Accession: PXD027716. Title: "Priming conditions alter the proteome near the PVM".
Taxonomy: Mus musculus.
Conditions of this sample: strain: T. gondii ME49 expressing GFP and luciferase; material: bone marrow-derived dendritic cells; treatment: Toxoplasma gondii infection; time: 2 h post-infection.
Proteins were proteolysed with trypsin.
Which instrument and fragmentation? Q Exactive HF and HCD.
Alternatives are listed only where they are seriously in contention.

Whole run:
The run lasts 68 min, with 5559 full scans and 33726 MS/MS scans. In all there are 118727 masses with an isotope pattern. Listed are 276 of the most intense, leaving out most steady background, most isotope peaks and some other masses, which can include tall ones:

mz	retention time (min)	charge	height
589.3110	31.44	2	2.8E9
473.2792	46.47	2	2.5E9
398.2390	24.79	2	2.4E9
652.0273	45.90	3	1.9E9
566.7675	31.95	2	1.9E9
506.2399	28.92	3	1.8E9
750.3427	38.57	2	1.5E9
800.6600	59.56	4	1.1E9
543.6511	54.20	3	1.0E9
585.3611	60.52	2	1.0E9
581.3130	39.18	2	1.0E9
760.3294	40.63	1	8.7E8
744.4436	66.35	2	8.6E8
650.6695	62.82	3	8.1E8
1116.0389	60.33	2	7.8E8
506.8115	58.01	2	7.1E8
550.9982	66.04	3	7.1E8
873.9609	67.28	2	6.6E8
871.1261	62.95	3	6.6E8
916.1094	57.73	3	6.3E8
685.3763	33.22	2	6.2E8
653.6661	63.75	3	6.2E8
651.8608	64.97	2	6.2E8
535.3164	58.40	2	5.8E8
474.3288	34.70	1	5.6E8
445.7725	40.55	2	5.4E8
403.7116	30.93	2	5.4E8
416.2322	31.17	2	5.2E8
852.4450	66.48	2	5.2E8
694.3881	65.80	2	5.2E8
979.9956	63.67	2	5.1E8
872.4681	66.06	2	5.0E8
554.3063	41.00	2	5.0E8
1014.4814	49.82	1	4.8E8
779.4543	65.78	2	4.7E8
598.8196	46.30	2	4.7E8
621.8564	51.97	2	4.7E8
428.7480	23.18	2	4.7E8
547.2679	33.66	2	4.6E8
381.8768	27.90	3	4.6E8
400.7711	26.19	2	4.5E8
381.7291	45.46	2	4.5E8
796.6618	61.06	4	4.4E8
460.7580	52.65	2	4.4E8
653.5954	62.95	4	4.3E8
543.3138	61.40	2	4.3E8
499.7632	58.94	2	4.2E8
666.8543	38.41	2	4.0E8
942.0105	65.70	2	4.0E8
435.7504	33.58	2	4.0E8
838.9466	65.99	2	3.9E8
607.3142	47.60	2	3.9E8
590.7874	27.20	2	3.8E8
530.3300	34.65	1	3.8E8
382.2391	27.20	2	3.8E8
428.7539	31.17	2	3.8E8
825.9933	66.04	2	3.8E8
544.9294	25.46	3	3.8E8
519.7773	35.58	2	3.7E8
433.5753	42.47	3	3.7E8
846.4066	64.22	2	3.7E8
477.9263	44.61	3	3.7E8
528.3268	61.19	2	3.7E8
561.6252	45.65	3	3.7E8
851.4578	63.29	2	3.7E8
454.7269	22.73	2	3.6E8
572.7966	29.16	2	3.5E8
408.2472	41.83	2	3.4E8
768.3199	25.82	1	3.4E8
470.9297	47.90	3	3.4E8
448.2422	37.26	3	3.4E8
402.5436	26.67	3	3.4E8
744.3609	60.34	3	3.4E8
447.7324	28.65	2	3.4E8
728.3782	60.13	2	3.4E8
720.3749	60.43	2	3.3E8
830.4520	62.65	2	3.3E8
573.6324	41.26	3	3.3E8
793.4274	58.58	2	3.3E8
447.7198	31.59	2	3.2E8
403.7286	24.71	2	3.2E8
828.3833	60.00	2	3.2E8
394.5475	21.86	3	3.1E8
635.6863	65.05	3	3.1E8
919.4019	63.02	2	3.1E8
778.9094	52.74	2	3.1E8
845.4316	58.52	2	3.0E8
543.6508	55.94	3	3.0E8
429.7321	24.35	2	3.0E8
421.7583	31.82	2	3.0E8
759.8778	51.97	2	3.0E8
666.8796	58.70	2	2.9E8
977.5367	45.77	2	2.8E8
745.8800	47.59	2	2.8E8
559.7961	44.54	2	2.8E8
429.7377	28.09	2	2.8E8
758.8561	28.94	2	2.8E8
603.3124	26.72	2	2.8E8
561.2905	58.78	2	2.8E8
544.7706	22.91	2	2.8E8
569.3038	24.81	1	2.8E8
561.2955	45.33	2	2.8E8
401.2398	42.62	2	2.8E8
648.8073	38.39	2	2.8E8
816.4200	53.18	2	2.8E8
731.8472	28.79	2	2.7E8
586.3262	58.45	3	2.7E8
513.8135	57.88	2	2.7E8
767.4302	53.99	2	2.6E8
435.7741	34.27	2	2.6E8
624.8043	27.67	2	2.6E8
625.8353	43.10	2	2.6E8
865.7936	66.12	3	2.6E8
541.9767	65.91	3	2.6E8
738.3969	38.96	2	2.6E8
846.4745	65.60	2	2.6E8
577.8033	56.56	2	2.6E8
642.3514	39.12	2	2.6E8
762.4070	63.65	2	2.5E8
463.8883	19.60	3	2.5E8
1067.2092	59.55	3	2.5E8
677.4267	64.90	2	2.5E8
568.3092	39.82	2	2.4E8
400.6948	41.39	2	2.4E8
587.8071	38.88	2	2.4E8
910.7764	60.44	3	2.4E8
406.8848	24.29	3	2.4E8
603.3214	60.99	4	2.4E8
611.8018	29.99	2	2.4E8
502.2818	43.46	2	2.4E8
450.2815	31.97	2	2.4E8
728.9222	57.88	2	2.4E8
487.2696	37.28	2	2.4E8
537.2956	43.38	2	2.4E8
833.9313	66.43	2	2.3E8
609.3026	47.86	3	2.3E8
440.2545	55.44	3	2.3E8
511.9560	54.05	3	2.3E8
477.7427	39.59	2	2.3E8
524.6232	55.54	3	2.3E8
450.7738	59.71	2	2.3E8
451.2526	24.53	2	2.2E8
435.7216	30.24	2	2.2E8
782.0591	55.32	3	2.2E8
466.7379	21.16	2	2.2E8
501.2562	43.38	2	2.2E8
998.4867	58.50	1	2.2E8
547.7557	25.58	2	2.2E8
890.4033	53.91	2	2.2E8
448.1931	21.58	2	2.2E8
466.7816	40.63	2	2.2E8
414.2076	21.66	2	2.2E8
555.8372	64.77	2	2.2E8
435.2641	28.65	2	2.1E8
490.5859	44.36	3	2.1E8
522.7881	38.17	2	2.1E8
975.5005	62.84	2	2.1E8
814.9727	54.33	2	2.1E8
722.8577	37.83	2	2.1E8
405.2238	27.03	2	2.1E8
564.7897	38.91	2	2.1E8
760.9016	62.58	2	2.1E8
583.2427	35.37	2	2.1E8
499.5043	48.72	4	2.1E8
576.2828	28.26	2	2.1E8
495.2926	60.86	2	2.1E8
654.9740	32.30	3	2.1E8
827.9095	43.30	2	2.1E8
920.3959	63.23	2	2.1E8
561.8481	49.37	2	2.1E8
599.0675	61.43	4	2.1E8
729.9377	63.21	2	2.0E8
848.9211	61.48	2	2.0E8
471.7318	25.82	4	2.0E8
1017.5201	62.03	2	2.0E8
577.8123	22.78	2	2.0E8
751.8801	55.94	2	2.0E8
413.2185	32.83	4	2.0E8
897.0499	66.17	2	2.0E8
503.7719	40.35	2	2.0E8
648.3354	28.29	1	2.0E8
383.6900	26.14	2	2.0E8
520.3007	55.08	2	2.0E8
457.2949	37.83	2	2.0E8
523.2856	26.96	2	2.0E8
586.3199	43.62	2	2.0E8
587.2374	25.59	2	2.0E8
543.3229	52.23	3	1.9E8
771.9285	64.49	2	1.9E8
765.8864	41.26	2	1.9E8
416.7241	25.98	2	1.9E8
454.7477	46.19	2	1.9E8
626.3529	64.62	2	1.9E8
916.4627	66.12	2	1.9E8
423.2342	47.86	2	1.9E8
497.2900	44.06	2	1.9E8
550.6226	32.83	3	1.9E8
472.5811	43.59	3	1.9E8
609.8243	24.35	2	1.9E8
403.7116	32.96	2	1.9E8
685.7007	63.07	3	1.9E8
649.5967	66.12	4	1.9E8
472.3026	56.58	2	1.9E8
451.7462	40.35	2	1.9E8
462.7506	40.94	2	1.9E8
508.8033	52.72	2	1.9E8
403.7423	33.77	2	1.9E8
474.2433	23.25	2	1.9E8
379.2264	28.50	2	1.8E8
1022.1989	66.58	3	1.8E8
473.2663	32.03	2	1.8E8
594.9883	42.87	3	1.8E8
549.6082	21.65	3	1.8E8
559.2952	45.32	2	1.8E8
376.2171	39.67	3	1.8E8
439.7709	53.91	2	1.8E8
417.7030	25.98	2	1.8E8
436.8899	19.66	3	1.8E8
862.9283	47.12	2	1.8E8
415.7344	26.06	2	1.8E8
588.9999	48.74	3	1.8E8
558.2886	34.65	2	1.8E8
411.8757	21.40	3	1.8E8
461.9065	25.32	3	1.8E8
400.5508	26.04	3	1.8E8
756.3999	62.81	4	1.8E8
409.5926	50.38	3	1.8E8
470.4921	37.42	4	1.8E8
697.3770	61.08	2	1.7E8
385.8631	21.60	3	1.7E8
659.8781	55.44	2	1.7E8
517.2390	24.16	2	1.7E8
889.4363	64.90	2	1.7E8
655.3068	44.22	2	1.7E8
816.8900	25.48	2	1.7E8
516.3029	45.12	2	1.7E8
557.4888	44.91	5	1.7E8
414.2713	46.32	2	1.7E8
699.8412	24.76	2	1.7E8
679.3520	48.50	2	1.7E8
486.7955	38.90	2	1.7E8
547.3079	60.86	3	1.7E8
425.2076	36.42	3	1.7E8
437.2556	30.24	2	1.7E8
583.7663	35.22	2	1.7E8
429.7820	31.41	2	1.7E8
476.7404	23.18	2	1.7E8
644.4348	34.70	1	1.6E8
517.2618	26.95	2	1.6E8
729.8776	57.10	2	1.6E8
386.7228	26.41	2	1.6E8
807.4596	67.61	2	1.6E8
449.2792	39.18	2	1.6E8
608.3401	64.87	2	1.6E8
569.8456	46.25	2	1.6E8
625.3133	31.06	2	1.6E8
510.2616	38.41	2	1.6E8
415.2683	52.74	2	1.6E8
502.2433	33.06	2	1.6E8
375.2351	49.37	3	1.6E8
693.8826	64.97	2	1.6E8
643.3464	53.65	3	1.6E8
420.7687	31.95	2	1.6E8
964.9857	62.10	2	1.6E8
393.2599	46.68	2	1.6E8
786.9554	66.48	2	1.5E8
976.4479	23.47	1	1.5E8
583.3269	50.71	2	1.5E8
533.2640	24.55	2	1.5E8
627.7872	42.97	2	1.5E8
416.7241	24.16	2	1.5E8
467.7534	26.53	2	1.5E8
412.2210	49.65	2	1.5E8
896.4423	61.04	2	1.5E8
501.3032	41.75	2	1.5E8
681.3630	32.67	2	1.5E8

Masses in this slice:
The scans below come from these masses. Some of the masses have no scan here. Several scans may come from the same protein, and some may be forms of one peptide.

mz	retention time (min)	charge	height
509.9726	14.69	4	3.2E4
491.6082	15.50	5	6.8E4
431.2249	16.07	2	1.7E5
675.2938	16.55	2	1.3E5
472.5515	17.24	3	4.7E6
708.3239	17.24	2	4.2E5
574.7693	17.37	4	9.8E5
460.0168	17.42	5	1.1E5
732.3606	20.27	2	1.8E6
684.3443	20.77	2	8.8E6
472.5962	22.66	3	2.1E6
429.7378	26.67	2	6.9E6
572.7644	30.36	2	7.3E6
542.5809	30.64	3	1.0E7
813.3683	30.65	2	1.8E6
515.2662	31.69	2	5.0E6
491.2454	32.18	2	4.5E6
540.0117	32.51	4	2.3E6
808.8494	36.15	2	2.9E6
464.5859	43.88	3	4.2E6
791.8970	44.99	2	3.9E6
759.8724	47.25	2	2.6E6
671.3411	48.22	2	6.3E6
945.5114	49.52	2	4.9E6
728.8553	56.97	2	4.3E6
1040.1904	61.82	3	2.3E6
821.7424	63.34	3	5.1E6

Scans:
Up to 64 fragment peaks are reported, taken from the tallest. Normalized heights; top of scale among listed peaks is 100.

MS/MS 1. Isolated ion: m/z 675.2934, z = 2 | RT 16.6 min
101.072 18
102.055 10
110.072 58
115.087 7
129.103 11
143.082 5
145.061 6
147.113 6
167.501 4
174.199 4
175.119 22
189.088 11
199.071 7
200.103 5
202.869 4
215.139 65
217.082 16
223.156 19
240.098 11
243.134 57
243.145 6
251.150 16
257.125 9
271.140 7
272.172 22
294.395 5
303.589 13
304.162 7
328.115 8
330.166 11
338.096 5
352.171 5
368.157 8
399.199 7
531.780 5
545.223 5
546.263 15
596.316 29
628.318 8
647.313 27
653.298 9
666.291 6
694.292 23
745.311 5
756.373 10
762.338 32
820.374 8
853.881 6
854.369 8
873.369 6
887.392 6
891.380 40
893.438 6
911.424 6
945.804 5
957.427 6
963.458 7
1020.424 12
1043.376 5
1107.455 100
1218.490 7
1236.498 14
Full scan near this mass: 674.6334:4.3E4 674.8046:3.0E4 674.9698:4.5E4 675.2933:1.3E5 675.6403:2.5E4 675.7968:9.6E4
Peak identities:
175.119	y_1 +R
304.162	y_2 +E
546.263	y_4 +NQ
647.313	y_5 +T
762.338	y_6 +D
891.380	y_7 +E
1020.424	y_8 +E
1107.455	y_9 +S
1236.498	y_10 +E
243.134	b_2 +IE
330.166	b_3 +S
745.311	y_6-NH3
873.369	y_7-H2O
545.223	y_9-H2O^2
1218.490	y_10-H2O
215.139	a_2
666.291	precursor-H2O^2
189.088	int. ES-CO
199.071	int. ES-H2O
217.082	int. ES
101.072	Q immonium
102.055	E immonium
Call: IESEEDTNQER
Match probability: 99%
Next best: n/a

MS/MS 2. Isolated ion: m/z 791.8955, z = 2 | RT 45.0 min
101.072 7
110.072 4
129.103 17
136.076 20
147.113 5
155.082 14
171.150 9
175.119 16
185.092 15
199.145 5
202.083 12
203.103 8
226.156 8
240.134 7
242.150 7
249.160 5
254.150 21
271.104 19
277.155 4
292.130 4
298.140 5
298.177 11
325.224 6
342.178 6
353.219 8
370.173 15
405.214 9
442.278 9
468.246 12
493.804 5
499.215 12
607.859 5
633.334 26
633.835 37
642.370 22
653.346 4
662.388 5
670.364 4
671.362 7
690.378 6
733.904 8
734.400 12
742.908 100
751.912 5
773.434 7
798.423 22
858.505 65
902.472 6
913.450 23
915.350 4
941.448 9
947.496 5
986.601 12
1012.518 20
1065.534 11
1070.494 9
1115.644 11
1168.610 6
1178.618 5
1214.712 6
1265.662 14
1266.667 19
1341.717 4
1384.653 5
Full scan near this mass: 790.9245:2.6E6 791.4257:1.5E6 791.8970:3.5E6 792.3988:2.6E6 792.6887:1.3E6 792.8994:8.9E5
Peak identities:
175.119	y_1 +R
653.346	y_5
941.448	y_8 +SNS
1070.494	y_9 +E
1384.653	y_12 +SNL
199.145	b_2 +VV
171.150	a_2
136.076	Y immonium
Call: VVSNLESNSPYAFR
Match probability: 90%
Next best: n/a

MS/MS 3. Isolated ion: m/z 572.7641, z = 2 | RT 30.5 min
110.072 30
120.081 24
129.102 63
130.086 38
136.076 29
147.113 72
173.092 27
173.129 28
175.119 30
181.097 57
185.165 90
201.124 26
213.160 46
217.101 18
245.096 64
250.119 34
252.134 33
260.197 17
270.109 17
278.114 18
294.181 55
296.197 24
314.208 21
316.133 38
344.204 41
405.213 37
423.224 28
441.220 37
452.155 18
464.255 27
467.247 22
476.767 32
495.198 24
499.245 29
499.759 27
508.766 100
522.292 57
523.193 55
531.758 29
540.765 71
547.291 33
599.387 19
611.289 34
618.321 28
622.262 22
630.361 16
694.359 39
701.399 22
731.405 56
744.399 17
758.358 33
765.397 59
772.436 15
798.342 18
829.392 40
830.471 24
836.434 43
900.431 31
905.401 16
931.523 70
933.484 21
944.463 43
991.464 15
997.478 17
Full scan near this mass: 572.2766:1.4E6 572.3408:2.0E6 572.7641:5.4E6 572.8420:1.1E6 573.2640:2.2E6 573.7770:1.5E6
Peak identities:
147.113	y_1 +K
260.197	y_2 +L
423.224	y_3 +M[Dioxidation]
611.289	y_5 +MG
758.358	y_6 +F
829.392	y_7 +A
900.431	y_8 +A
997.478	y_9 +P
499.245	y_9^2
245.096	b_2 +M[Oxidation]P
316.133	b_3 +A
129.102	y_1-H2O
130.086	y_1-NH3
405.213	y_3-H2O
181.097	b_2-CH4SO
252.134	b_3-CH4SO
217.101	a_2
540.765	precursor-CH4SO^2
120.081	F immonium
Call: M[Oxidation]PAAFMGM[Dioxidation]LK
Match probability: 45%
Next best: M[Oxidation]PAAFM[Dioxidation]GMLK (prob. 45%)
These differ only in where the modification sits.

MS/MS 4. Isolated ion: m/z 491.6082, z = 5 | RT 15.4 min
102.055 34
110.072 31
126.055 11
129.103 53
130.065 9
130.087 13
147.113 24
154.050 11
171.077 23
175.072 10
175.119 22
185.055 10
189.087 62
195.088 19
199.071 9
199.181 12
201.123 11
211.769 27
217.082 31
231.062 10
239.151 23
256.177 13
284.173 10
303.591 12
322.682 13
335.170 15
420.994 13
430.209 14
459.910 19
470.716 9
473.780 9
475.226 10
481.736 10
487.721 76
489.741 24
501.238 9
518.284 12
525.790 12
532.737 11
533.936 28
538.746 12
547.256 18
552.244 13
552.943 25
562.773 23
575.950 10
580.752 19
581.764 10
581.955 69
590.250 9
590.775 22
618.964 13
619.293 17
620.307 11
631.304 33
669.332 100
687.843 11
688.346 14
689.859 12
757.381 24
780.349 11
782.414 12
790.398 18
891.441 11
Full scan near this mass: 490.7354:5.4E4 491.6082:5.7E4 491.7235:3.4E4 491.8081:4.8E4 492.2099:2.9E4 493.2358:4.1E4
Peak identities:
147.113	y_1 +K
619.293	y_5
475.226	y_8^2 +DSK
532.737	y_9^2 +D
590.250	y_10^2 +D
195.088	b_2 +GH
430.209	b_8^2
487.721	b_9^2 +D
552.244	b_10^2 +E
580.752	b_11^2 +G
129.103	y_1-H2O
130.087	y_1-NH3
102.055	E immonium
110.072	H immonium
Call: GHVAHLEDDEGDDDDSKHSTM[Oxidation]K
Match probability: 90%
Next best: n/a

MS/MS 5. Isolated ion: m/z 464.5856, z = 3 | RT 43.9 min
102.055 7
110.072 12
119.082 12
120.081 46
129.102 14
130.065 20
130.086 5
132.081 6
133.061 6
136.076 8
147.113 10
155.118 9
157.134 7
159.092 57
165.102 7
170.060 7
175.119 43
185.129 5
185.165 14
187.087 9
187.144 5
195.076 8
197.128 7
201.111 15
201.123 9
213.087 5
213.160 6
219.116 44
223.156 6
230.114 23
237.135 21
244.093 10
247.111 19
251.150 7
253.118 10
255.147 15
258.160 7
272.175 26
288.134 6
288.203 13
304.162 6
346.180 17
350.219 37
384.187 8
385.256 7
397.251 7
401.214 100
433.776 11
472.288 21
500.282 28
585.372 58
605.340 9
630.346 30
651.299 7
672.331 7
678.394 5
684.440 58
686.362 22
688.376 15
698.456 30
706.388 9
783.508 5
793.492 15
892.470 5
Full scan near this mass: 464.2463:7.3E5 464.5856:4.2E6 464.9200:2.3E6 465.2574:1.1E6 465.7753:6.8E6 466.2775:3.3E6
Peak identities:
175.119	y_1 +R
304.162	y_2 +E
401.214	y_3 +P
201.111	y_3^2
500.282	y_4 +V
686.362	y_5 +W
237.135	b_2 +VH
350.219	b_3 +L
605.340	b_6 +PSA
706.388	b_7 +T
892.470	b_8 +W
384.187	y_3-NH3
688.376	b_7-H2O
678.394	a_7
102.055	E immonium
110.072	H immonium
159.092	W immonium
Call: VHLPSATWVPER
Match probability: 99%
Next best: n/a

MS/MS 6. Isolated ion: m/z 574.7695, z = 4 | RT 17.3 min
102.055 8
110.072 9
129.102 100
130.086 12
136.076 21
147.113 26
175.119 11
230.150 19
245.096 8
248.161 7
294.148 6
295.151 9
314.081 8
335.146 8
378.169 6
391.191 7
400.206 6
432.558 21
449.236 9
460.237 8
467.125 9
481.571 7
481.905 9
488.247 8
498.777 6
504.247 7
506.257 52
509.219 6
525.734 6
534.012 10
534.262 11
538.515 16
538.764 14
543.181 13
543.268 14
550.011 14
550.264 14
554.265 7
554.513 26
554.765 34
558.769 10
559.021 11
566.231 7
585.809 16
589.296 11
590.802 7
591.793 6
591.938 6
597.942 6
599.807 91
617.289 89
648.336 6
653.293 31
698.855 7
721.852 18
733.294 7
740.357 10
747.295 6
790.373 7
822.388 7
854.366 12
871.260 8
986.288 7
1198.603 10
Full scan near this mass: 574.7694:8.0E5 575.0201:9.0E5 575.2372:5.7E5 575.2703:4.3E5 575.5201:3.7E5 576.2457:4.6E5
Peak identities:
147.113	y_1 +K
248.161	y_2 +T
449.236	y_4 +SN
506.257	y_5 +G
653.293	y_6 +M[Oxidation]
854.366	y_8 +SN
543.268	b_9^2
1198.603	b_10 +I
599.807	b_10^2
400.206	b_10^3
648.336	b_11^2 +P
432.558	b_11^3
721.852	b_12^2 +M[Oxidation]
481.571	b_12^3
822.388	b_14^2 +SN
129.102	y_1-H2O
130.086	y_1-NH3
230.150	y_2-H2O
488.247	y_5-H2O
589.296	y_6-CH4SO
790.373	y_8-CH4SO
534.262	b_9-H2O^2
590.802	b_10-H2O^2
558.769	precursor-CH4SO^4
740.357	int. PDREEI
102.055	E immonium
481.905	b_12^3 13C
559.021	precursor-CH4SO^4 13C
Call: SDKKPDREEIPM[Oxidation]SNM[Oxidation]GSNTK
Match probability: 90%
Next best: n/a

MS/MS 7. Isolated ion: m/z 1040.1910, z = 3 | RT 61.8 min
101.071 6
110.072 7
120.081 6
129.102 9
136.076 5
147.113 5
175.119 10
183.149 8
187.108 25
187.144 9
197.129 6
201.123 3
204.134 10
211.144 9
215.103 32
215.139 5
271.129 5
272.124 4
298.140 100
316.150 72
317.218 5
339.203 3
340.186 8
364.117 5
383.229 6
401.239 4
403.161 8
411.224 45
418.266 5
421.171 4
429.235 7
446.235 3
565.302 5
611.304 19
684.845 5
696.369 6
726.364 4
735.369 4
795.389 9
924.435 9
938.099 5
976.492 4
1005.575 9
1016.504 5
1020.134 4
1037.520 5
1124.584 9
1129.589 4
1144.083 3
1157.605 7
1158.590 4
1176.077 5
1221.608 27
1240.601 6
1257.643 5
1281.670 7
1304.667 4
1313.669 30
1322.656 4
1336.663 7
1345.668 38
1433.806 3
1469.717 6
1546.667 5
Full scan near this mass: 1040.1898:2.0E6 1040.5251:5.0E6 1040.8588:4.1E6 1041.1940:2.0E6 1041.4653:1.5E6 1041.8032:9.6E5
Peak identities:
147.113	y_1 +K
204.134	y_2 +G
317.218	y_3 +L
418.266	y_4 +T
565.302	y_5 +M[Oxidation]
795.389	y_7 +TE
924.435	y_8 +E
1037.520	y_9 +L
1221.608	y_11 +PS
611.304	y_11^2
1322.656	y_12 +T
1176.077	y_21^2
1240.601	y_22^2 +E
1345.668	y_24^2 +PL
215.103	b_2 +DV
316.150	b_3 +T
429.235	b_4 +L
1433.806	b_13
129.102	y_1-H2O
401.239	y_4-NH3
201.123	y_4-NH3^2
1157.605	y_11-CH4SO
1144.083	y_21-CH4SO^2
1313.669	y_24-CH4SO^2
1336.663	y_24-H2O^2
298.140	b_3-H2O
411.224	b_4-H2O
187.108	a_2
183.149	int. LP-CO
187.144	int. TL-CO
197.129	int. TL-H2O
211.144	int. LP
215.139	int. TL
340.186	int. PLE
364.117	int. TDM[Oxidation]
696.369	int. PLEAER
Call: DVTLPLEAERPLVTDM[Oxidation]TPSLETEM[Oxidation]TLGK
Match probability: 99%
Next best: n/a

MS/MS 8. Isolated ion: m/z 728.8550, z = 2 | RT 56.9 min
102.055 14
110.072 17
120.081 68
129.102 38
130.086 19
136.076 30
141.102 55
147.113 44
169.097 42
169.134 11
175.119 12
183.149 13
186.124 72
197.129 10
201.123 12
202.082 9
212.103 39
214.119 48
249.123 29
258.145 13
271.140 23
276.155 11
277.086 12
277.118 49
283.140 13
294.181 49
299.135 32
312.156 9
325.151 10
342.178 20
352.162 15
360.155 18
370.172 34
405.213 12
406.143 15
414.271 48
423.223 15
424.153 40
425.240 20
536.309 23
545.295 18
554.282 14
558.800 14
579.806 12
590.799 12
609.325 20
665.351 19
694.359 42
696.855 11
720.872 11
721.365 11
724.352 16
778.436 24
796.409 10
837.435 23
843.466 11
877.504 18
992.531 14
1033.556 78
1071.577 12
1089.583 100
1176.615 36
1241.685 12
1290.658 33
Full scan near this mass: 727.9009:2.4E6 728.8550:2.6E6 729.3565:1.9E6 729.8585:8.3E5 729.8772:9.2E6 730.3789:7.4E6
Peak identities:
147.113	y_1 +K
276.155	y_2 +E
609.325	y_5 +SFV
724.352	y_6 +D
837.435	y_7 +L
1033.556	y_9 +PV
590.799	y_10^2 +M[Oxidation]
277.118	b_2 +FE
424.153	b_3 +M[Oxidation]
129.102	y_1-H2O
130.086	y_1-NH3
258.145	y_2-H2O
558.800	y_10-CH4SO^2
360.155	b_3-CH4SO
406.143	b_3-H2O
249.123	a_2
696.855	precursor-CH4SO^2
425.240	int. PVLD
102.055	E immonium
120.081	F immonium
Call: FEM[Oxidation]PVLDSFVEK
Match probability: 98%
Next best: n/a

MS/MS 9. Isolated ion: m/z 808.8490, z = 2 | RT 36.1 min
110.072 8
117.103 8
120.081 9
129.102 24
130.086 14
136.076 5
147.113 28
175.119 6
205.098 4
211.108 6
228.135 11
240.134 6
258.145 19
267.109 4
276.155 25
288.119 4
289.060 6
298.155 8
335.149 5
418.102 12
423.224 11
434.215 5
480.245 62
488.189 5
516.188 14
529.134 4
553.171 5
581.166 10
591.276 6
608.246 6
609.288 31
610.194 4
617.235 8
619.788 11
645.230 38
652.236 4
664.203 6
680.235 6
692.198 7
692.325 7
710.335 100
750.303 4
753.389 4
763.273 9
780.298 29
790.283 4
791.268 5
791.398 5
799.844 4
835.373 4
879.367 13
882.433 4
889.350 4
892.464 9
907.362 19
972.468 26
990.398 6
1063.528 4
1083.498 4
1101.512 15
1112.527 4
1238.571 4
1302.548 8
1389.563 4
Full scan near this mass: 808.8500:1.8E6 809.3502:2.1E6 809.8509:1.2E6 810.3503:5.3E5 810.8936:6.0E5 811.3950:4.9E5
Peak identities:
147.113	y_1 +K
276.155	y_2 +E
423.224	y_3 +F
480.245	y_4 +G
609.288	y_5 +E
710.335	y_6 +T
972.468	y_8 +YV
1101.512	y_9 +E
1238.571	y_10 +H
619.788	y_10^2
1389.563	y_11 +C[Trioxidation]
228.135	b_2 +VQ
516.188	b_4 +C[Trioxidation]H
645.230	b_5 +E
907.362	b_7 +YV
129.102	y_1-H2O
130.086	y_1-NH3
258.145	y_2-H2O
591.276	y_5-H2O
692.325	y_6-H2O
791.398	y_7-H2O
1083.498	y_9-H2O
750.303	y_12-H2O^2
211.108	b_2-NH3
790.283	b_6-H2O
791.268	b_6-NH3
889.350	b_7-H2O
990.398	b_8-H2O
488.189	a_4
617.235	a_5
879.367	a_7
799.844	precursor-H2O^2
205.098	int. GF
267.109	int. HE
288.119	int. TEG
289.060	int. C[Trioxidation]H
418.102	int. C[Trioxidation]HE
581.166	int. C[Trioxidation]HEY
110.072	H immonium
120.081	F immonium
136.076	Y immonium
Call: VQC[Trioxidation]HEYVTEGFEK
Match probability: 90%
Next best: n/a

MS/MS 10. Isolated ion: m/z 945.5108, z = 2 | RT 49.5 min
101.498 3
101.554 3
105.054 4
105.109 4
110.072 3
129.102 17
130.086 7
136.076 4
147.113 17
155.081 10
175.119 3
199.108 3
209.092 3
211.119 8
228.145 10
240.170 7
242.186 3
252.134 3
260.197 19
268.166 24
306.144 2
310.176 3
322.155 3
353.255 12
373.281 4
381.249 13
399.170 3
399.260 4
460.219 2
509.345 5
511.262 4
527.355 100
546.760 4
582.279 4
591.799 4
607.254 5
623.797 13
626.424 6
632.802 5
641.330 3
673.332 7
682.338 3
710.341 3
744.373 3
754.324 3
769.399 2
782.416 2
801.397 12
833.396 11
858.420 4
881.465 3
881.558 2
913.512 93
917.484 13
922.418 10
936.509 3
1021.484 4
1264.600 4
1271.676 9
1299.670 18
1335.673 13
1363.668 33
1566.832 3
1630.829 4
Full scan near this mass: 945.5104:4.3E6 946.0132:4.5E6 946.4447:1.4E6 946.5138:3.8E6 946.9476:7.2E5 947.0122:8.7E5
Peak identities:
147.113	y_1 +K
260.197	y_2 +L
373.281	y_3 +L
527.355	y_5 +PG
626.424	y_6 +V
228.145	b_2 +AR
511.262	b_5 +PGE
782.416	b_8 +ITG
546.760	b_10^2 +YM[Oxidation]
582.279	b_11^2 +A
1264.600	b_12 +T
632.802	b_12^2
1363.668	b_13 +V
682.338	b_13^2
1630.829	b_16 +PGL
129.102	y_1-H2O
130.086	y_1-NH3
242.186	y_2-H2O
211.119	b_2-NH3
623.797	b_12-H2O^2
1299.670	b_13-CH4SO
673.332	b_13-H2O^2
1566.832	b_16-CH4SO
1335.673	a_13
913.512	precursor-CH4SO^2
936.509	precursor-H2O^2
155.081	int. PG
268.166	int. PGL
381.249	int. PGLL
136.076	Y immonium
Call: ARPGEITGYM[Oxidation]ATVPGLLK
Match probability: 99%
Next best: n/a

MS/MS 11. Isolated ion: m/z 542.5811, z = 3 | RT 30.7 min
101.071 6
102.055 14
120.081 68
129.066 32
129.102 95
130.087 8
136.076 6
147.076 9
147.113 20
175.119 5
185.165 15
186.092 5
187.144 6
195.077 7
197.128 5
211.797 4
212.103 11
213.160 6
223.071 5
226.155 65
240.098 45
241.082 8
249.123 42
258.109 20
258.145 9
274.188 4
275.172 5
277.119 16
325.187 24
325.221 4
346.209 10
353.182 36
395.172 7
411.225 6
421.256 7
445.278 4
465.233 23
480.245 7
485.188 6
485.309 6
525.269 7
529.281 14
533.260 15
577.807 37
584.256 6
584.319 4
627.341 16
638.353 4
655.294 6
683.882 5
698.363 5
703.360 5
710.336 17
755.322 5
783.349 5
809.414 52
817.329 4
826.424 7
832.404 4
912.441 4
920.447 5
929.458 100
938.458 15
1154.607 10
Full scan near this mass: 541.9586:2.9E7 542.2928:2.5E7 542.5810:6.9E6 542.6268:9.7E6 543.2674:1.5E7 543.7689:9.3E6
Against scan 9, this peptide measures about 9.04 Da heavier. Shared peaks include that scan's y_1, y_4 and y_6.
Peak identities:
147.113	y_1 +K
480.245	y_4 +GFE
710.336	y_6 +TE
817.329	b_6
129.102	y_1-H2O
130.087	y_1-NH3
258.145	y_2-H2O
755.322	y_12-NH3^2
101.071	Q immonium
102.055	E immonium
120.081	F immonium
136.076	Y immonium
Call: VQC[Carbamidomethyl]HEYVTEGFEK
Match probability: 90%
Next best: n/a
Probably mixed in: QEQNYFVR [z=2] - y_1 175.119, b_2 258.109, y_2 274.188, y_3 421.256, y_4 584.319, y_5 698.363, y_6 826.424

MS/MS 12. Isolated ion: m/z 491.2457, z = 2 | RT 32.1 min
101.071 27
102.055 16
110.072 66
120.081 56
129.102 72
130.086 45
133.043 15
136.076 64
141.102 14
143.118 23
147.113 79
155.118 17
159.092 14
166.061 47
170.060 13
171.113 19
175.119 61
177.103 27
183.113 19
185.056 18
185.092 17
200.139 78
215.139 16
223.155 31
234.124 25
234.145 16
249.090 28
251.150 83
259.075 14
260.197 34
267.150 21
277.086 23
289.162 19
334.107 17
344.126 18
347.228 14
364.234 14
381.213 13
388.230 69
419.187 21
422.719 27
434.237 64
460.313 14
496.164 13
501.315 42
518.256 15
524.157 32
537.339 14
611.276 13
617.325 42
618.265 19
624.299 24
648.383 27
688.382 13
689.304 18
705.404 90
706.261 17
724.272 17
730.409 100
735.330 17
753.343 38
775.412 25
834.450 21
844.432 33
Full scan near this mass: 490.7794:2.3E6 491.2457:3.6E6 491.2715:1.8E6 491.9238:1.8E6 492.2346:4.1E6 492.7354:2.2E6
Peak identities:
175.119	y_1 +R
289.162	y_2 +N
388.230	y_3 +V
501.315	y_4 +I
648.383	y_5 +F
705.404	y_6 +G
834.450	y_7 +E
277.086	b_2 +M[Oxidation]E
334.107	b_3 +G
688.382	y_6-NH3
259.075	b_2-H2O
249.090	a_2
102.055	E immonium
120.081	F immonium
Call: M[Oxidation]EGFIVNR
Match probability: 99%
Next best: n/a

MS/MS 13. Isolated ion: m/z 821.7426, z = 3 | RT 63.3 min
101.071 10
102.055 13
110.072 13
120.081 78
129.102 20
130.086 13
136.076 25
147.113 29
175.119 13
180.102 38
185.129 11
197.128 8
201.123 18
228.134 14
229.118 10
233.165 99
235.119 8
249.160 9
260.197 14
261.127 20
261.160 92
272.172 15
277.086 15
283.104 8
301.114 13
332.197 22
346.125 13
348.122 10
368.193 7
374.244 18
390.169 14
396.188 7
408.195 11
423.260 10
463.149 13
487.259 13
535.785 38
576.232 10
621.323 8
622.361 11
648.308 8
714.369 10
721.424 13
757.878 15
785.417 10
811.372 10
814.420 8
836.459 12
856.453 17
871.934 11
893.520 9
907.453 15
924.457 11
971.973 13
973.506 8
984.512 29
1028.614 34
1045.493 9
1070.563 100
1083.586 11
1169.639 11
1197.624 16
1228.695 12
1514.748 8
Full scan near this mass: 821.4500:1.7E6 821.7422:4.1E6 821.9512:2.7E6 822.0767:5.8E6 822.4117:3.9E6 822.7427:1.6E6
Peak identities:
147.113	y_1 +K
260.197	y_2 +I
423.260	y_3 +Y
622.361	y_5 +AQ
721.424	y_6 +V
836.459	y_7 +D
973.506	y_8 +H
487.259	y_8^2
1070.563	y_9 +P
535.785	y_9^2
1169.639	y_10 +V
714.369	y_12^2 +EE
1514.748	y_13 +S
757.878	y_13^2
814.420	y_14^2 +L
871.934	y_15^2 +D
907.453	y_16^2 +A
971.973	y_17^2 +E
1045.493	y_18^2 +M[Oxidation]
261.160	b_2 +IF
374.244	b_3 +L
129.102	y_1-H2O
130.086	y_1-NH3
233.165	a_2
197.128	int. VP
201.123	int. LS
229.118	int. DL
235.119	int. PH
261.127	int. LM[Oxidation]
277.086	int. M[Oxidation]E
346.125	int. SEE
348.122	int. M[Oxidation]EA
390.169	int. LM[Oxidation]E
408.195	int. FLM[Oxidation]
463.149	int. M[Oxidation]EAD
648.308	int. PHDVAQ
101.071	Q immonium
102.055	E immonium
110.072	H immonium
120.081	F immonium
136.076	Y immonium
Call: IFLM[Oxidation]EADLSEEVPHDVAQYIK
Match probability: 99%
Next best: n/a
Probably mixed in: LAFLNVQAAEEALPR [z=2] - y_1 175.119, b_2 185.129, y_2 272.172, b_3 332.197, y_7 785.417, y_8 856.453, y_9 984.512, y_10 1083.586, y_11 1197.624

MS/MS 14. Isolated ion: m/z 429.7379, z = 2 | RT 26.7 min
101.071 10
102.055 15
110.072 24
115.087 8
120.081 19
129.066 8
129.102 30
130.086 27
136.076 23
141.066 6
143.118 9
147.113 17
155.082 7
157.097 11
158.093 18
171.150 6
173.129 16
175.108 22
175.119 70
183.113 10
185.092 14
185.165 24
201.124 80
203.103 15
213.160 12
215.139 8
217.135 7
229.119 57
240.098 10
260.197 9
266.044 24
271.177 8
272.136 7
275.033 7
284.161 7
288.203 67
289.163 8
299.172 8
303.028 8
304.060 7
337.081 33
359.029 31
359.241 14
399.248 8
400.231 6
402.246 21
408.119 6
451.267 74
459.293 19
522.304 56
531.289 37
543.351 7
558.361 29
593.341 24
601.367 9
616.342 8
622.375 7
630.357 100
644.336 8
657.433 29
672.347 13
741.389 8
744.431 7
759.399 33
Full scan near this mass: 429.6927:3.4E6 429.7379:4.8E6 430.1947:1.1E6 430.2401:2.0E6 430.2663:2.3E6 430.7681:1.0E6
Peak identities:
175.119	y_1 +R
289.163	y_2 +N
402.246	y_3 +I
531.289	y_4 +E
630.357	y_5 +V
759.399	y_6 +E
229.119	b_2 +VE
158.093	y_1-NH3
272.136	y_2-NH3
741.389	y_6-H2O
201.124	a_2
102.055	E immonium
Call: VEVEINR
Match probability: 99%
Next best: n/a

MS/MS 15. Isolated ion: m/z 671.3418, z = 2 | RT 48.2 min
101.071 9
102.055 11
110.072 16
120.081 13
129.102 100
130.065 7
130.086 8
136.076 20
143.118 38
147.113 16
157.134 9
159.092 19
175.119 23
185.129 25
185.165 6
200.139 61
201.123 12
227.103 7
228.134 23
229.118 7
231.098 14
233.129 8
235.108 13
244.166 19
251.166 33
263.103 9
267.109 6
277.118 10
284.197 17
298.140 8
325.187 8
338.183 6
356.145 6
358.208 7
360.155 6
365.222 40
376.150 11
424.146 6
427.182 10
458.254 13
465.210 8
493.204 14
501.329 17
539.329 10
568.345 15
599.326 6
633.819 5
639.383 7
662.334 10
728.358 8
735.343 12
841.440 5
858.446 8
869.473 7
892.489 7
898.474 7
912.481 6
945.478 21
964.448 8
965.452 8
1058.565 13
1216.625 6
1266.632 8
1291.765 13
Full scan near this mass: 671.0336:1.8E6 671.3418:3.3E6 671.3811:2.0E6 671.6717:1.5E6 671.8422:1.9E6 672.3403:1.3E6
Peak identities: none
Call: unidentified

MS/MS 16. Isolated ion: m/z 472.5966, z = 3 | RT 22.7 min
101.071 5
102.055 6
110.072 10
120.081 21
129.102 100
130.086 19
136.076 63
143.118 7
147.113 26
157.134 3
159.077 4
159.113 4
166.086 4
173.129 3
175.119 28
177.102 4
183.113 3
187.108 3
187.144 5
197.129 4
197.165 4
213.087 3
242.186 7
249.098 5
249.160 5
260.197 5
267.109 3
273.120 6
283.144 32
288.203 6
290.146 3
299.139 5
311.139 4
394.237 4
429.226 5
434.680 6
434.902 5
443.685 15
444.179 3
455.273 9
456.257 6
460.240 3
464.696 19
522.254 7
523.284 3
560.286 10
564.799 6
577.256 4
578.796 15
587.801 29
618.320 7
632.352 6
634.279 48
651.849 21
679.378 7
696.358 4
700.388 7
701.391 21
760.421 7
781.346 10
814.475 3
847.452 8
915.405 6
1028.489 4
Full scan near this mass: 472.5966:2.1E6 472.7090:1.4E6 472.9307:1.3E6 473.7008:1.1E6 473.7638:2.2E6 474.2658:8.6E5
Peak identities:
147.113	y_1 +K
260.197	y_2 +I
187.144	y_3^2 +I
394.237	y_6^2 +ERE
523.284	y_8^2 +EE
587.801	y_9^2 +E
651.849	y_10^2 +K
434.902	y_10^3
242.186	b_2 +LK
522.254	b_8^2
578.796	b_9^2 +I
129.102	y_1-H2O
130.086	y_1-NH3
102.055	E immonium
Call: LKEEEEREIIK
Match probability: 99%
Next best: n/a

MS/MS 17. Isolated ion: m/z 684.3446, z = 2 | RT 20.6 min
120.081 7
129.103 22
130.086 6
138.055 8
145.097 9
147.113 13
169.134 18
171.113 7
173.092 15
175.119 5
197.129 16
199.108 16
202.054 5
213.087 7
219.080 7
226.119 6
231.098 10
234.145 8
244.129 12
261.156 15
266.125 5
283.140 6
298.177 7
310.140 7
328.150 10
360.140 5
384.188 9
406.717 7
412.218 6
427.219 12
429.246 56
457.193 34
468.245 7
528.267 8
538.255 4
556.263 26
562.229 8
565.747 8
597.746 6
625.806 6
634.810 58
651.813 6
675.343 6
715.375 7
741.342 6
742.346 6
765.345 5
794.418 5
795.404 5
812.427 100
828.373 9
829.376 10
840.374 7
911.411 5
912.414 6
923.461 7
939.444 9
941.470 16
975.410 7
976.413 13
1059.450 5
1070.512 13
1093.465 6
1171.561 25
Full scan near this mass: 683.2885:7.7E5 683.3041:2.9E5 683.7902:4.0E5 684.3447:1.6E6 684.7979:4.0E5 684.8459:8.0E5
Peak identities:
147.113	y_1 +K
261.156	y_2 +N
429.246	y_4 +PA
715.375	y_7 +GTQ
812.427	y_8 +P
406.717	y_8^2
941.470	y_9 +E
1070.512	y_10 +E
1171.561	y_11 +T
634.810	y_12^2 +P
197.129	b_2 +VP
298.177	b_3 +T
427.219	b_4 +E
556.263	b_5 +E
939.444	b_9
129.103	y_1-H2O
130.086	y_1-NH3
244.129	y_2-NH3
412.218	y_4-NH3
794.418	y_8-H2O
795.404	y_8-NH3
923.461	y_9-H2O
625.806	y_12-H2O^2
538.255	b_5-H2O
169.134	a_2
528.267	a_5
675.343	precursor-H2O^2
171.113	int. PT-CO
199.108	int. PT
213.087	int. TE-H2O
226.119	int. QP
231.098	int. TE
283.140	int. PAN
310.140	int. PTE-H2O
328.150	int. PTE
360.140	int. TEE
384.188	int. PGTQ
457.193	int. PTEE
Call: VPTEEPGTQPANK
Match probability: 99%
Next best: n/a
Probably mixed in: TAAM[Oxidation]M[Oxidation]SSADSFSK [z=2] - b_2 173.092, y_2 234.145, y_4 468.245, y_7 741.342, y_8 828.373, y_9 975.410

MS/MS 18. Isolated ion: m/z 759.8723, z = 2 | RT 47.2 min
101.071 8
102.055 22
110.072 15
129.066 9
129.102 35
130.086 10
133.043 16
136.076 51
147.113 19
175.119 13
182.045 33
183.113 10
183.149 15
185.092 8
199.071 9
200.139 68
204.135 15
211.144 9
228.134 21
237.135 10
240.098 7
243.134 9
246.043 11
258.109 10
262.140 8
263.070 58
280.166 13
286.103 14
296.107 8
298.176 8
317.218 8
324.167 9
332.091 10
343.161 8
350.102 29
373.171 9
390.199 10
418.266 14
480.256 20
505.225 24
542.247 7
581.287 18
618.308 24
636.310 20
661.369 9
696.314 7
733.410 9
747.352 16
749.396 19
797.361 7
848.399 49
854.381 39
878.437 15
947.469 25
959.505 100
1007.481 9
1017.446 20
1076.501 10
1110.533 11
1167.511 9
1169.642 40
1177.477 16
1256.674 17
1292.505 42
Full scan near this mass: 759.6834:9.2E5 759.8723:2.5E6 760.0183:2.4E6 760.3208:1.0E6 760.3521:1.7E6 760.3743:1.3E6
Peak identities:
147.113	y_1 +K
204.135	y_2 +G
317.218	y_3 +L
418.266	y_4 +T
733.410	y_7 +SEV
959.505	y_9 +PE
480.256	y_9^2
1169.642	y_11 +PL
1256.674	y_12 +S
263.070	b_2 +DM[Oxidation]
350.102	b_3 +S
129.102	y_1-H2O
130.086	y_1-NH3
199.071	b_2-CH4SO
286.103	b_3-CH4SO
332.091	b_3-H2O
280.166	int. SPL-H2O
298.176	int. SPL
542.247	int. PESEV
102.055	E immonium
Call: DM[Oxidation]SPLPESEVTLGK
Match probability: 99%
Next best: n/a
Probably mixed in: VHSPSGALEEC[Carbamidomethyl]YVTEIDQDK [z=3] - b_2 237.135, y_2 262.140, b_3 324.167, y_3 390.199, y_4 505.225, y_5 618.308, b_7 636.310, y_6 747.352, b_8 749.396, y_7 848.399, b_9 878.437, y_8 947.469, b_10 1007.481, y_9 1110.533, b_11 1167.511

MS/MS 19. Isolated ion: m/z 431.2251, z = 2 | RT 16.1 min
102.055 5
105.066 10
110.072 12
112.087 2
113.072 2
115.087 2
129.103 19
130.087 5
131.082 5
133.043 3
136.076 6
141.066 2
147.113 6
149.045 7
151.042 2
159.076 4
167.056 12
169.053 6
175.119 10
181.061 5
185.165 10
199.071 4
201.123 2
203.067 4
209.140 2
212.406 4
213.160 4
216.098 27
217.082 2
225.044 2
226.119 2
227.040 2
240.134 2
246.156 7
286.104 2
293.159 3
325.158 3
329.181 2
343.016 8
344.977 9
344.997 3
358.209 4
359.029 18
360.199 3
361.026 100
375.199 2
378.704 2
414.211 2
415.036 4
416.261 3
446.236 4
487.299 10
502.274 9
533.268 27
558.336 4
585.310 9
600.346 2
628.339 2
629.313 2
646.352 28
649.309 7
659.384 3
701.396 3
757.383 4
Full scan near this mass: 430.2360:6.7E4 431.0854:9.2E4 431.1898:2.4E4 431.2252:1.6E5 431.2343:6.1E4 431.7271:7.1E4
Peak identities:
175.119	y_1 +R
246.156	y_2 +A
375.199	y_3 +E
446.236	y_4 +A
533.268	y_5 +S
646.352	y_6 +I
216.098	b_2 +SQ
329.181	b_3 +I
628.339	y_6-H2O
757.383	y_7-NH3
378.704	y_7-H2O^2
199.071	b_2-NH3
102.055	E immonium
112.087	R-NH3 immonium
Call: SQISAEAR
Match probability: 99%
Next best: n/a
Probably mixed in: SDTAAAAVR [z=2] - b_2 203.067, y_4 416.261, y_5 487.299, y_6 558.336, y_7 659.384

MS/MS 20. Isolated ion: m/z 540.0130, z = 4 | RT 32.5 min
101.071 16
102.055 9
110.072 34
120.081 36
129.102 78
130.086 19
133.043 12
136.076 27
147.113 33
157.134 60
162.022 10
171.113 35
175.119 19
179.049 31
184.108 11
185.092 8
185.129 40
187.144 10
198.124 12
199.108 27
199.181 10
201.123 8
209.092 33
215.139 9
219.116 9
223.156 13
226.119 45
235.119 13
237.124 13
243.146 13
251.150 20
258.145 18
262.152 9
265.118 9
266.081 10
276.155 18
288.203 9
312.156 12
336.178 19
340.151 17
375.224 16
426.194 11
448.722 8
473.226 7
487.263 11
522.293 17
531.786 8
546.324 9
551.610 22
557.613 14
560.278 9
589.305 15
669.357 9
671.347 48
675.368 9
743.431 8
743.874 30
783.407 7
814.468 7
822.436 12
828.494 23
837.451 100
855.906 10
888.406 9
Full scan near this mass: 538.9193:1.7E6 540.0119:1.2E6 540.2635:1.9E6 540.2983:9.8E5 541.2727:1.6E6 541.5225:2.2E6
Peak identities:
147.113	y_1 +K
276.155	y_2 +E
375.224	y_3 +V
522.293	y_4 +F
669.357	y_5 +F
783.407	y_6 +N
185.129	b_2 +IA
129.102	y_1-H2O
130.086	y_1-NH3
258.145	y_2-H2O
157.134	a_2
473.226	int. TPHH
101.071	Q immonium
102.055	E immonium
110.072	H immonium
120.081	F immonium
Call: IAPTPHHTPQM[Oxidation]M[Oxidation]NFFVEK
Match probability: 90%
Next best: n/a

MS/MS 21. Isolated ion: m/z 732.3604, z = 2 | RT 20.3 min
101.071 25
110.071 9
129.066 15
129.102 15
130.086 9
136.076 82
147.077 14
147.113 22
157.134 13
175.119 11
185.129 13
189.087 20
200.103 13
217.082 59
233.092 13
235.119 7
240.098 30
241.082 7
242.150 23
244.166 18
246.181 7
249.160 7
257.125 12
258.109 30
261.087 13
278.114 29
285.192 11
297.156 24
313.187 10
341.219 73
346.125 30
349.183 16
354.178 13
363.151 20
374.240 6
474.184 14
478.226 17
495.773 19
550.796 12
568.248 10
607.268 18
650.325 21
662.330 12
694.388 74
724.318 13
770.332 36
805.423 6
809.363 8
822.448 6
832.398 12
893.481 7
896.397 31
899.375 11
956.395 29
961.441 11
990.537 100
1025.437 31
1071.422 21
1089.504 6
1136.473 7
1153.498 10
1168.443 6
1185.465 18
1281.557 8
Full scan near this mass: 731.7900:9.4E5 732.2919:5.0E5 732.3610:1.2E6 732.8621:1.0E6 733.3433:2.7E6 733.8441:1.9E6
Peak identities:
147.113	y_1 +K
244.166	y_2 +P
341.219	y_3 +P
694.388	y_6 +PQQ
822.448	y_7 +Q
893.481	y_8 +A
990.537	y_9 +P
495.773	y_9^2
217.082	b_2 +SE
346.125	b_3 +E
474.184	b_4 +Q
770.332	b_7 +PAQ
129.102	y_1-H2O
130.086	y_1-NH3
805.423	y_7-NH3
189.087	a_2
297.156	int. QPA
354.178	int. QPQ
650.325	int. PAQPQQ
101.071	Q immonium
Call: SEEQPAQPQQPPK
Match probability: 99%
Next best: n/a
Probably mixed in: LAGAQESM[Oxidation]C[Carbamidomethyl]QQVK [z=2] - b_2 185.129, b_3 242.150, y_2 246.181, b_4 313.187, y_3 374.240, y_5 662.330, y_6 809.363, y_7 896.397, y_8 1025.437, y_9 1153.498, y_11 1281.557

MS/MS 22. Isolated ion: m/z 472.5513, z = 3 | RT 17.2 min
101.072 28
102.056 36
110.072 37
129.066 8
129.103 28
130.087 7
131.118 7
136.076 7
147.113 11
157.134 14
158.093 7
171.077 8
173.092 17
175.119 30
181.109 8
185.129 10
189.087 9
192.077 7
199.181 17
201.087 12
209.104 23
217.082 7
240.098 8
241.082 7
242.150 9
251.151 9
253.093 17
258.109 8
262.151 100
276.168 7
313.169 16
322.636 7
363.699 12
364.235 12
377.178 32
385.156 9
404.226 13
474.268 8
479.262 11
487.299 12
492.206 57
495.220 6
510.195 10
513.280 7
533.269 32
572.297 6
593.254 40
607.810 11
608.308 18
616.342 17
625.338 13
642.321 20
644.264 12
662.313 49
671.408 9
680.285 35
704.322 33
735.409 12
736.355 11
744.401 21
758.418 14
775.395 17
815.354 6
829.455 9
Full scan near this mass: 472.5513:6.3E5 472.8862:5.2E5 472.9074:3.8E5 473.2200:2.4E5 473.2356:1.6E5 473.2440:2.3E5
Peak identities:
175.119	y_1 +R
262.151	y_2 +S
377.178	y_3 +D
492.206	y_4 +D
593.254	y_5 +T
680.285	y_6 +S
364.235	b_3 +LLH
479.262	b_4 +D
608.308	b_5 +E
158.093	y_1-NH3
199.181	a_2
495.220	int. LHDE
510.195	int. HDEQ
101.072	Q immonium
102.056	E immonium
110.072	H immonium
Call: LLHDEQSTDDSR
Match probability: 99%
Next best: n/a

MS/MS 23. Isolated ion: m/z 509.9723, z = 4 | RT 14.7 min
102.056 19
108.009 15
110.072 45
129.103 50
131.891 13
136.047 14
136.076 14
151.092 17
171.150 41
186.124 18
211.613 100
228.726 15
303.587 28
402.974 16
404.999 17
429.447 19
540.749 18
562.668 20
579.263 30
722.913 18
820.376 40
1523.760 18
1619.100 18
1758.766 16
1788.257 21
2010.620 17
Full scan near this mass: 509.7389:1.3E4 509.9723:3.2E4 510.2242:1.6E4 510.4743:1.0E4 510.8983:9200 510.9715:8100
Peak identities: none
Call: unidentified

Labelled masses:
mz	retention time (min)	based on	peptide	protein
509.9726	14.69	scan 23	no label	-
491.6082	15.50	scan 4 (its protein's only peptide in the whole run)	GHVAHLEDDEGDDDDSKHSTM[Oxidation]K	Map4k3 (rests on one peptide)
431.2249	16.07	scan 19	SQISAEAR	Ccdc88a
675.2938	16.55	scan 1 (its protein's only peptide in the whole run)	IESEEDTNQER	Golph3l (rests on one peptide)
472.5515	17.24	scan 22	LLHDEQSTDDSR	Ccdc88a
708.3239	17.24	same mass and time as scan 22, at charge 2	LLHDEQSTDDSR	Ccdc88a
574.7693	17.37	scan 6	SDKKPDREEIPM[Oxidation]SNM[Oxidation]GSNTK	Ctnnd1
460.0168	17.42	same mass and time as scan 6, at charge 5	SDKKPDREEIPM[Oxidation]SNM[Oxidation]GSNTK	Ctnnd1
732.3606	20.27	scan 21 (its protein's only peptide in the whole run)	SEEQPAQPQQPPK	Gramd4 (rests on one peptide)
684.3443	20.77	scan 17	VPTEEPGTQPANK	Rassf4
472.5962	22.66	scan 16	LKEEEEREIIK	Rassf4
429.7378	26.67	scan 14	VEVEINR	Sec23ip
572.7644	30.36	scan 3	M[Oxidation]PAAFMGM[Dioxidation]LK (site uncertain)	Ptgr1
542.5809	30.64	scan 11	VQC[Carbamidomethyl]HEYVTEGFEK	Ptgr1
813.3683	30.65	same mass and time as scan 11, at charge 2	VQC[Carbamidomethyl]HEYVTEGFEK	Ptgr1
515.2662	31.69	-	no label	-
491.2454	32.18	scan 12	M[Oxidation]EGFIVNR	Ptgr1
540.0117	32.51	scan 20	IAPTPHHTPQM[Oxidation]M[Oxidation]NFFVEK	Alas1
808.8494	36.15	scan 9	VQC[Trioxidation]HEYVTEGFEK	Ptgr1
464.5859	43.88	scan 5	VHLPSATWVPER	Rassf4
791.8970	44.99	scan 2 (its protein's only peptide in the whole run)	VVSNLESNSPYAFR	Trim36 (rests on one peptide)
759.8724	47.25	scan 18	DM[Oxidation]SPLPESEVTLGK	Map4
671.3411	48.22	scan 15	no label	-
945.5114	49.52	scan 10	ARPGEITGYM[Oxidation]ATVPGLLK	Myadm
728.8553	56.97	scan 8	FEM[Oxidation]PVLDSFVEK	Rassf4
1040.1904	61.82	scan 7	DVTLPLEAERPLVTDM[Oxidation]TPSLETEM[Oxidation]TLGK	Map4
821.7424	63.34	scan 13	IFLM[Oxidation]EADLSEEVPHDVAQYIK	Rassf4

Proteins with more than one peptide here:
- Scans 3, 9, 11 and 12: 3 peptides of Prostaglandin reductase 1 (Ptgr1, Q91YR9). These scans cover residues 267-274 and 296-318 of its 329 residues.
- Scans 5, 8, 13, 16 and 17: 5 peptides of Ras association domain-containing protein 4 (Rassf4, Q8CB96). These scans cover residues 78-89, 104-116 and 256-299 of its 322 residues.
- Scans 7 and 18: 2 peptides of Microtubule-associated protein 4 (Map4, P27546). These scans cover residues 431-458 and 473-486 of its 1125 residues.
- Scans 19 and 22: 2 peptides of Girdin (Ccdc88a, Q5SNZ0). These scans cover residues 574-581 and 942-953 of its 1873 residues.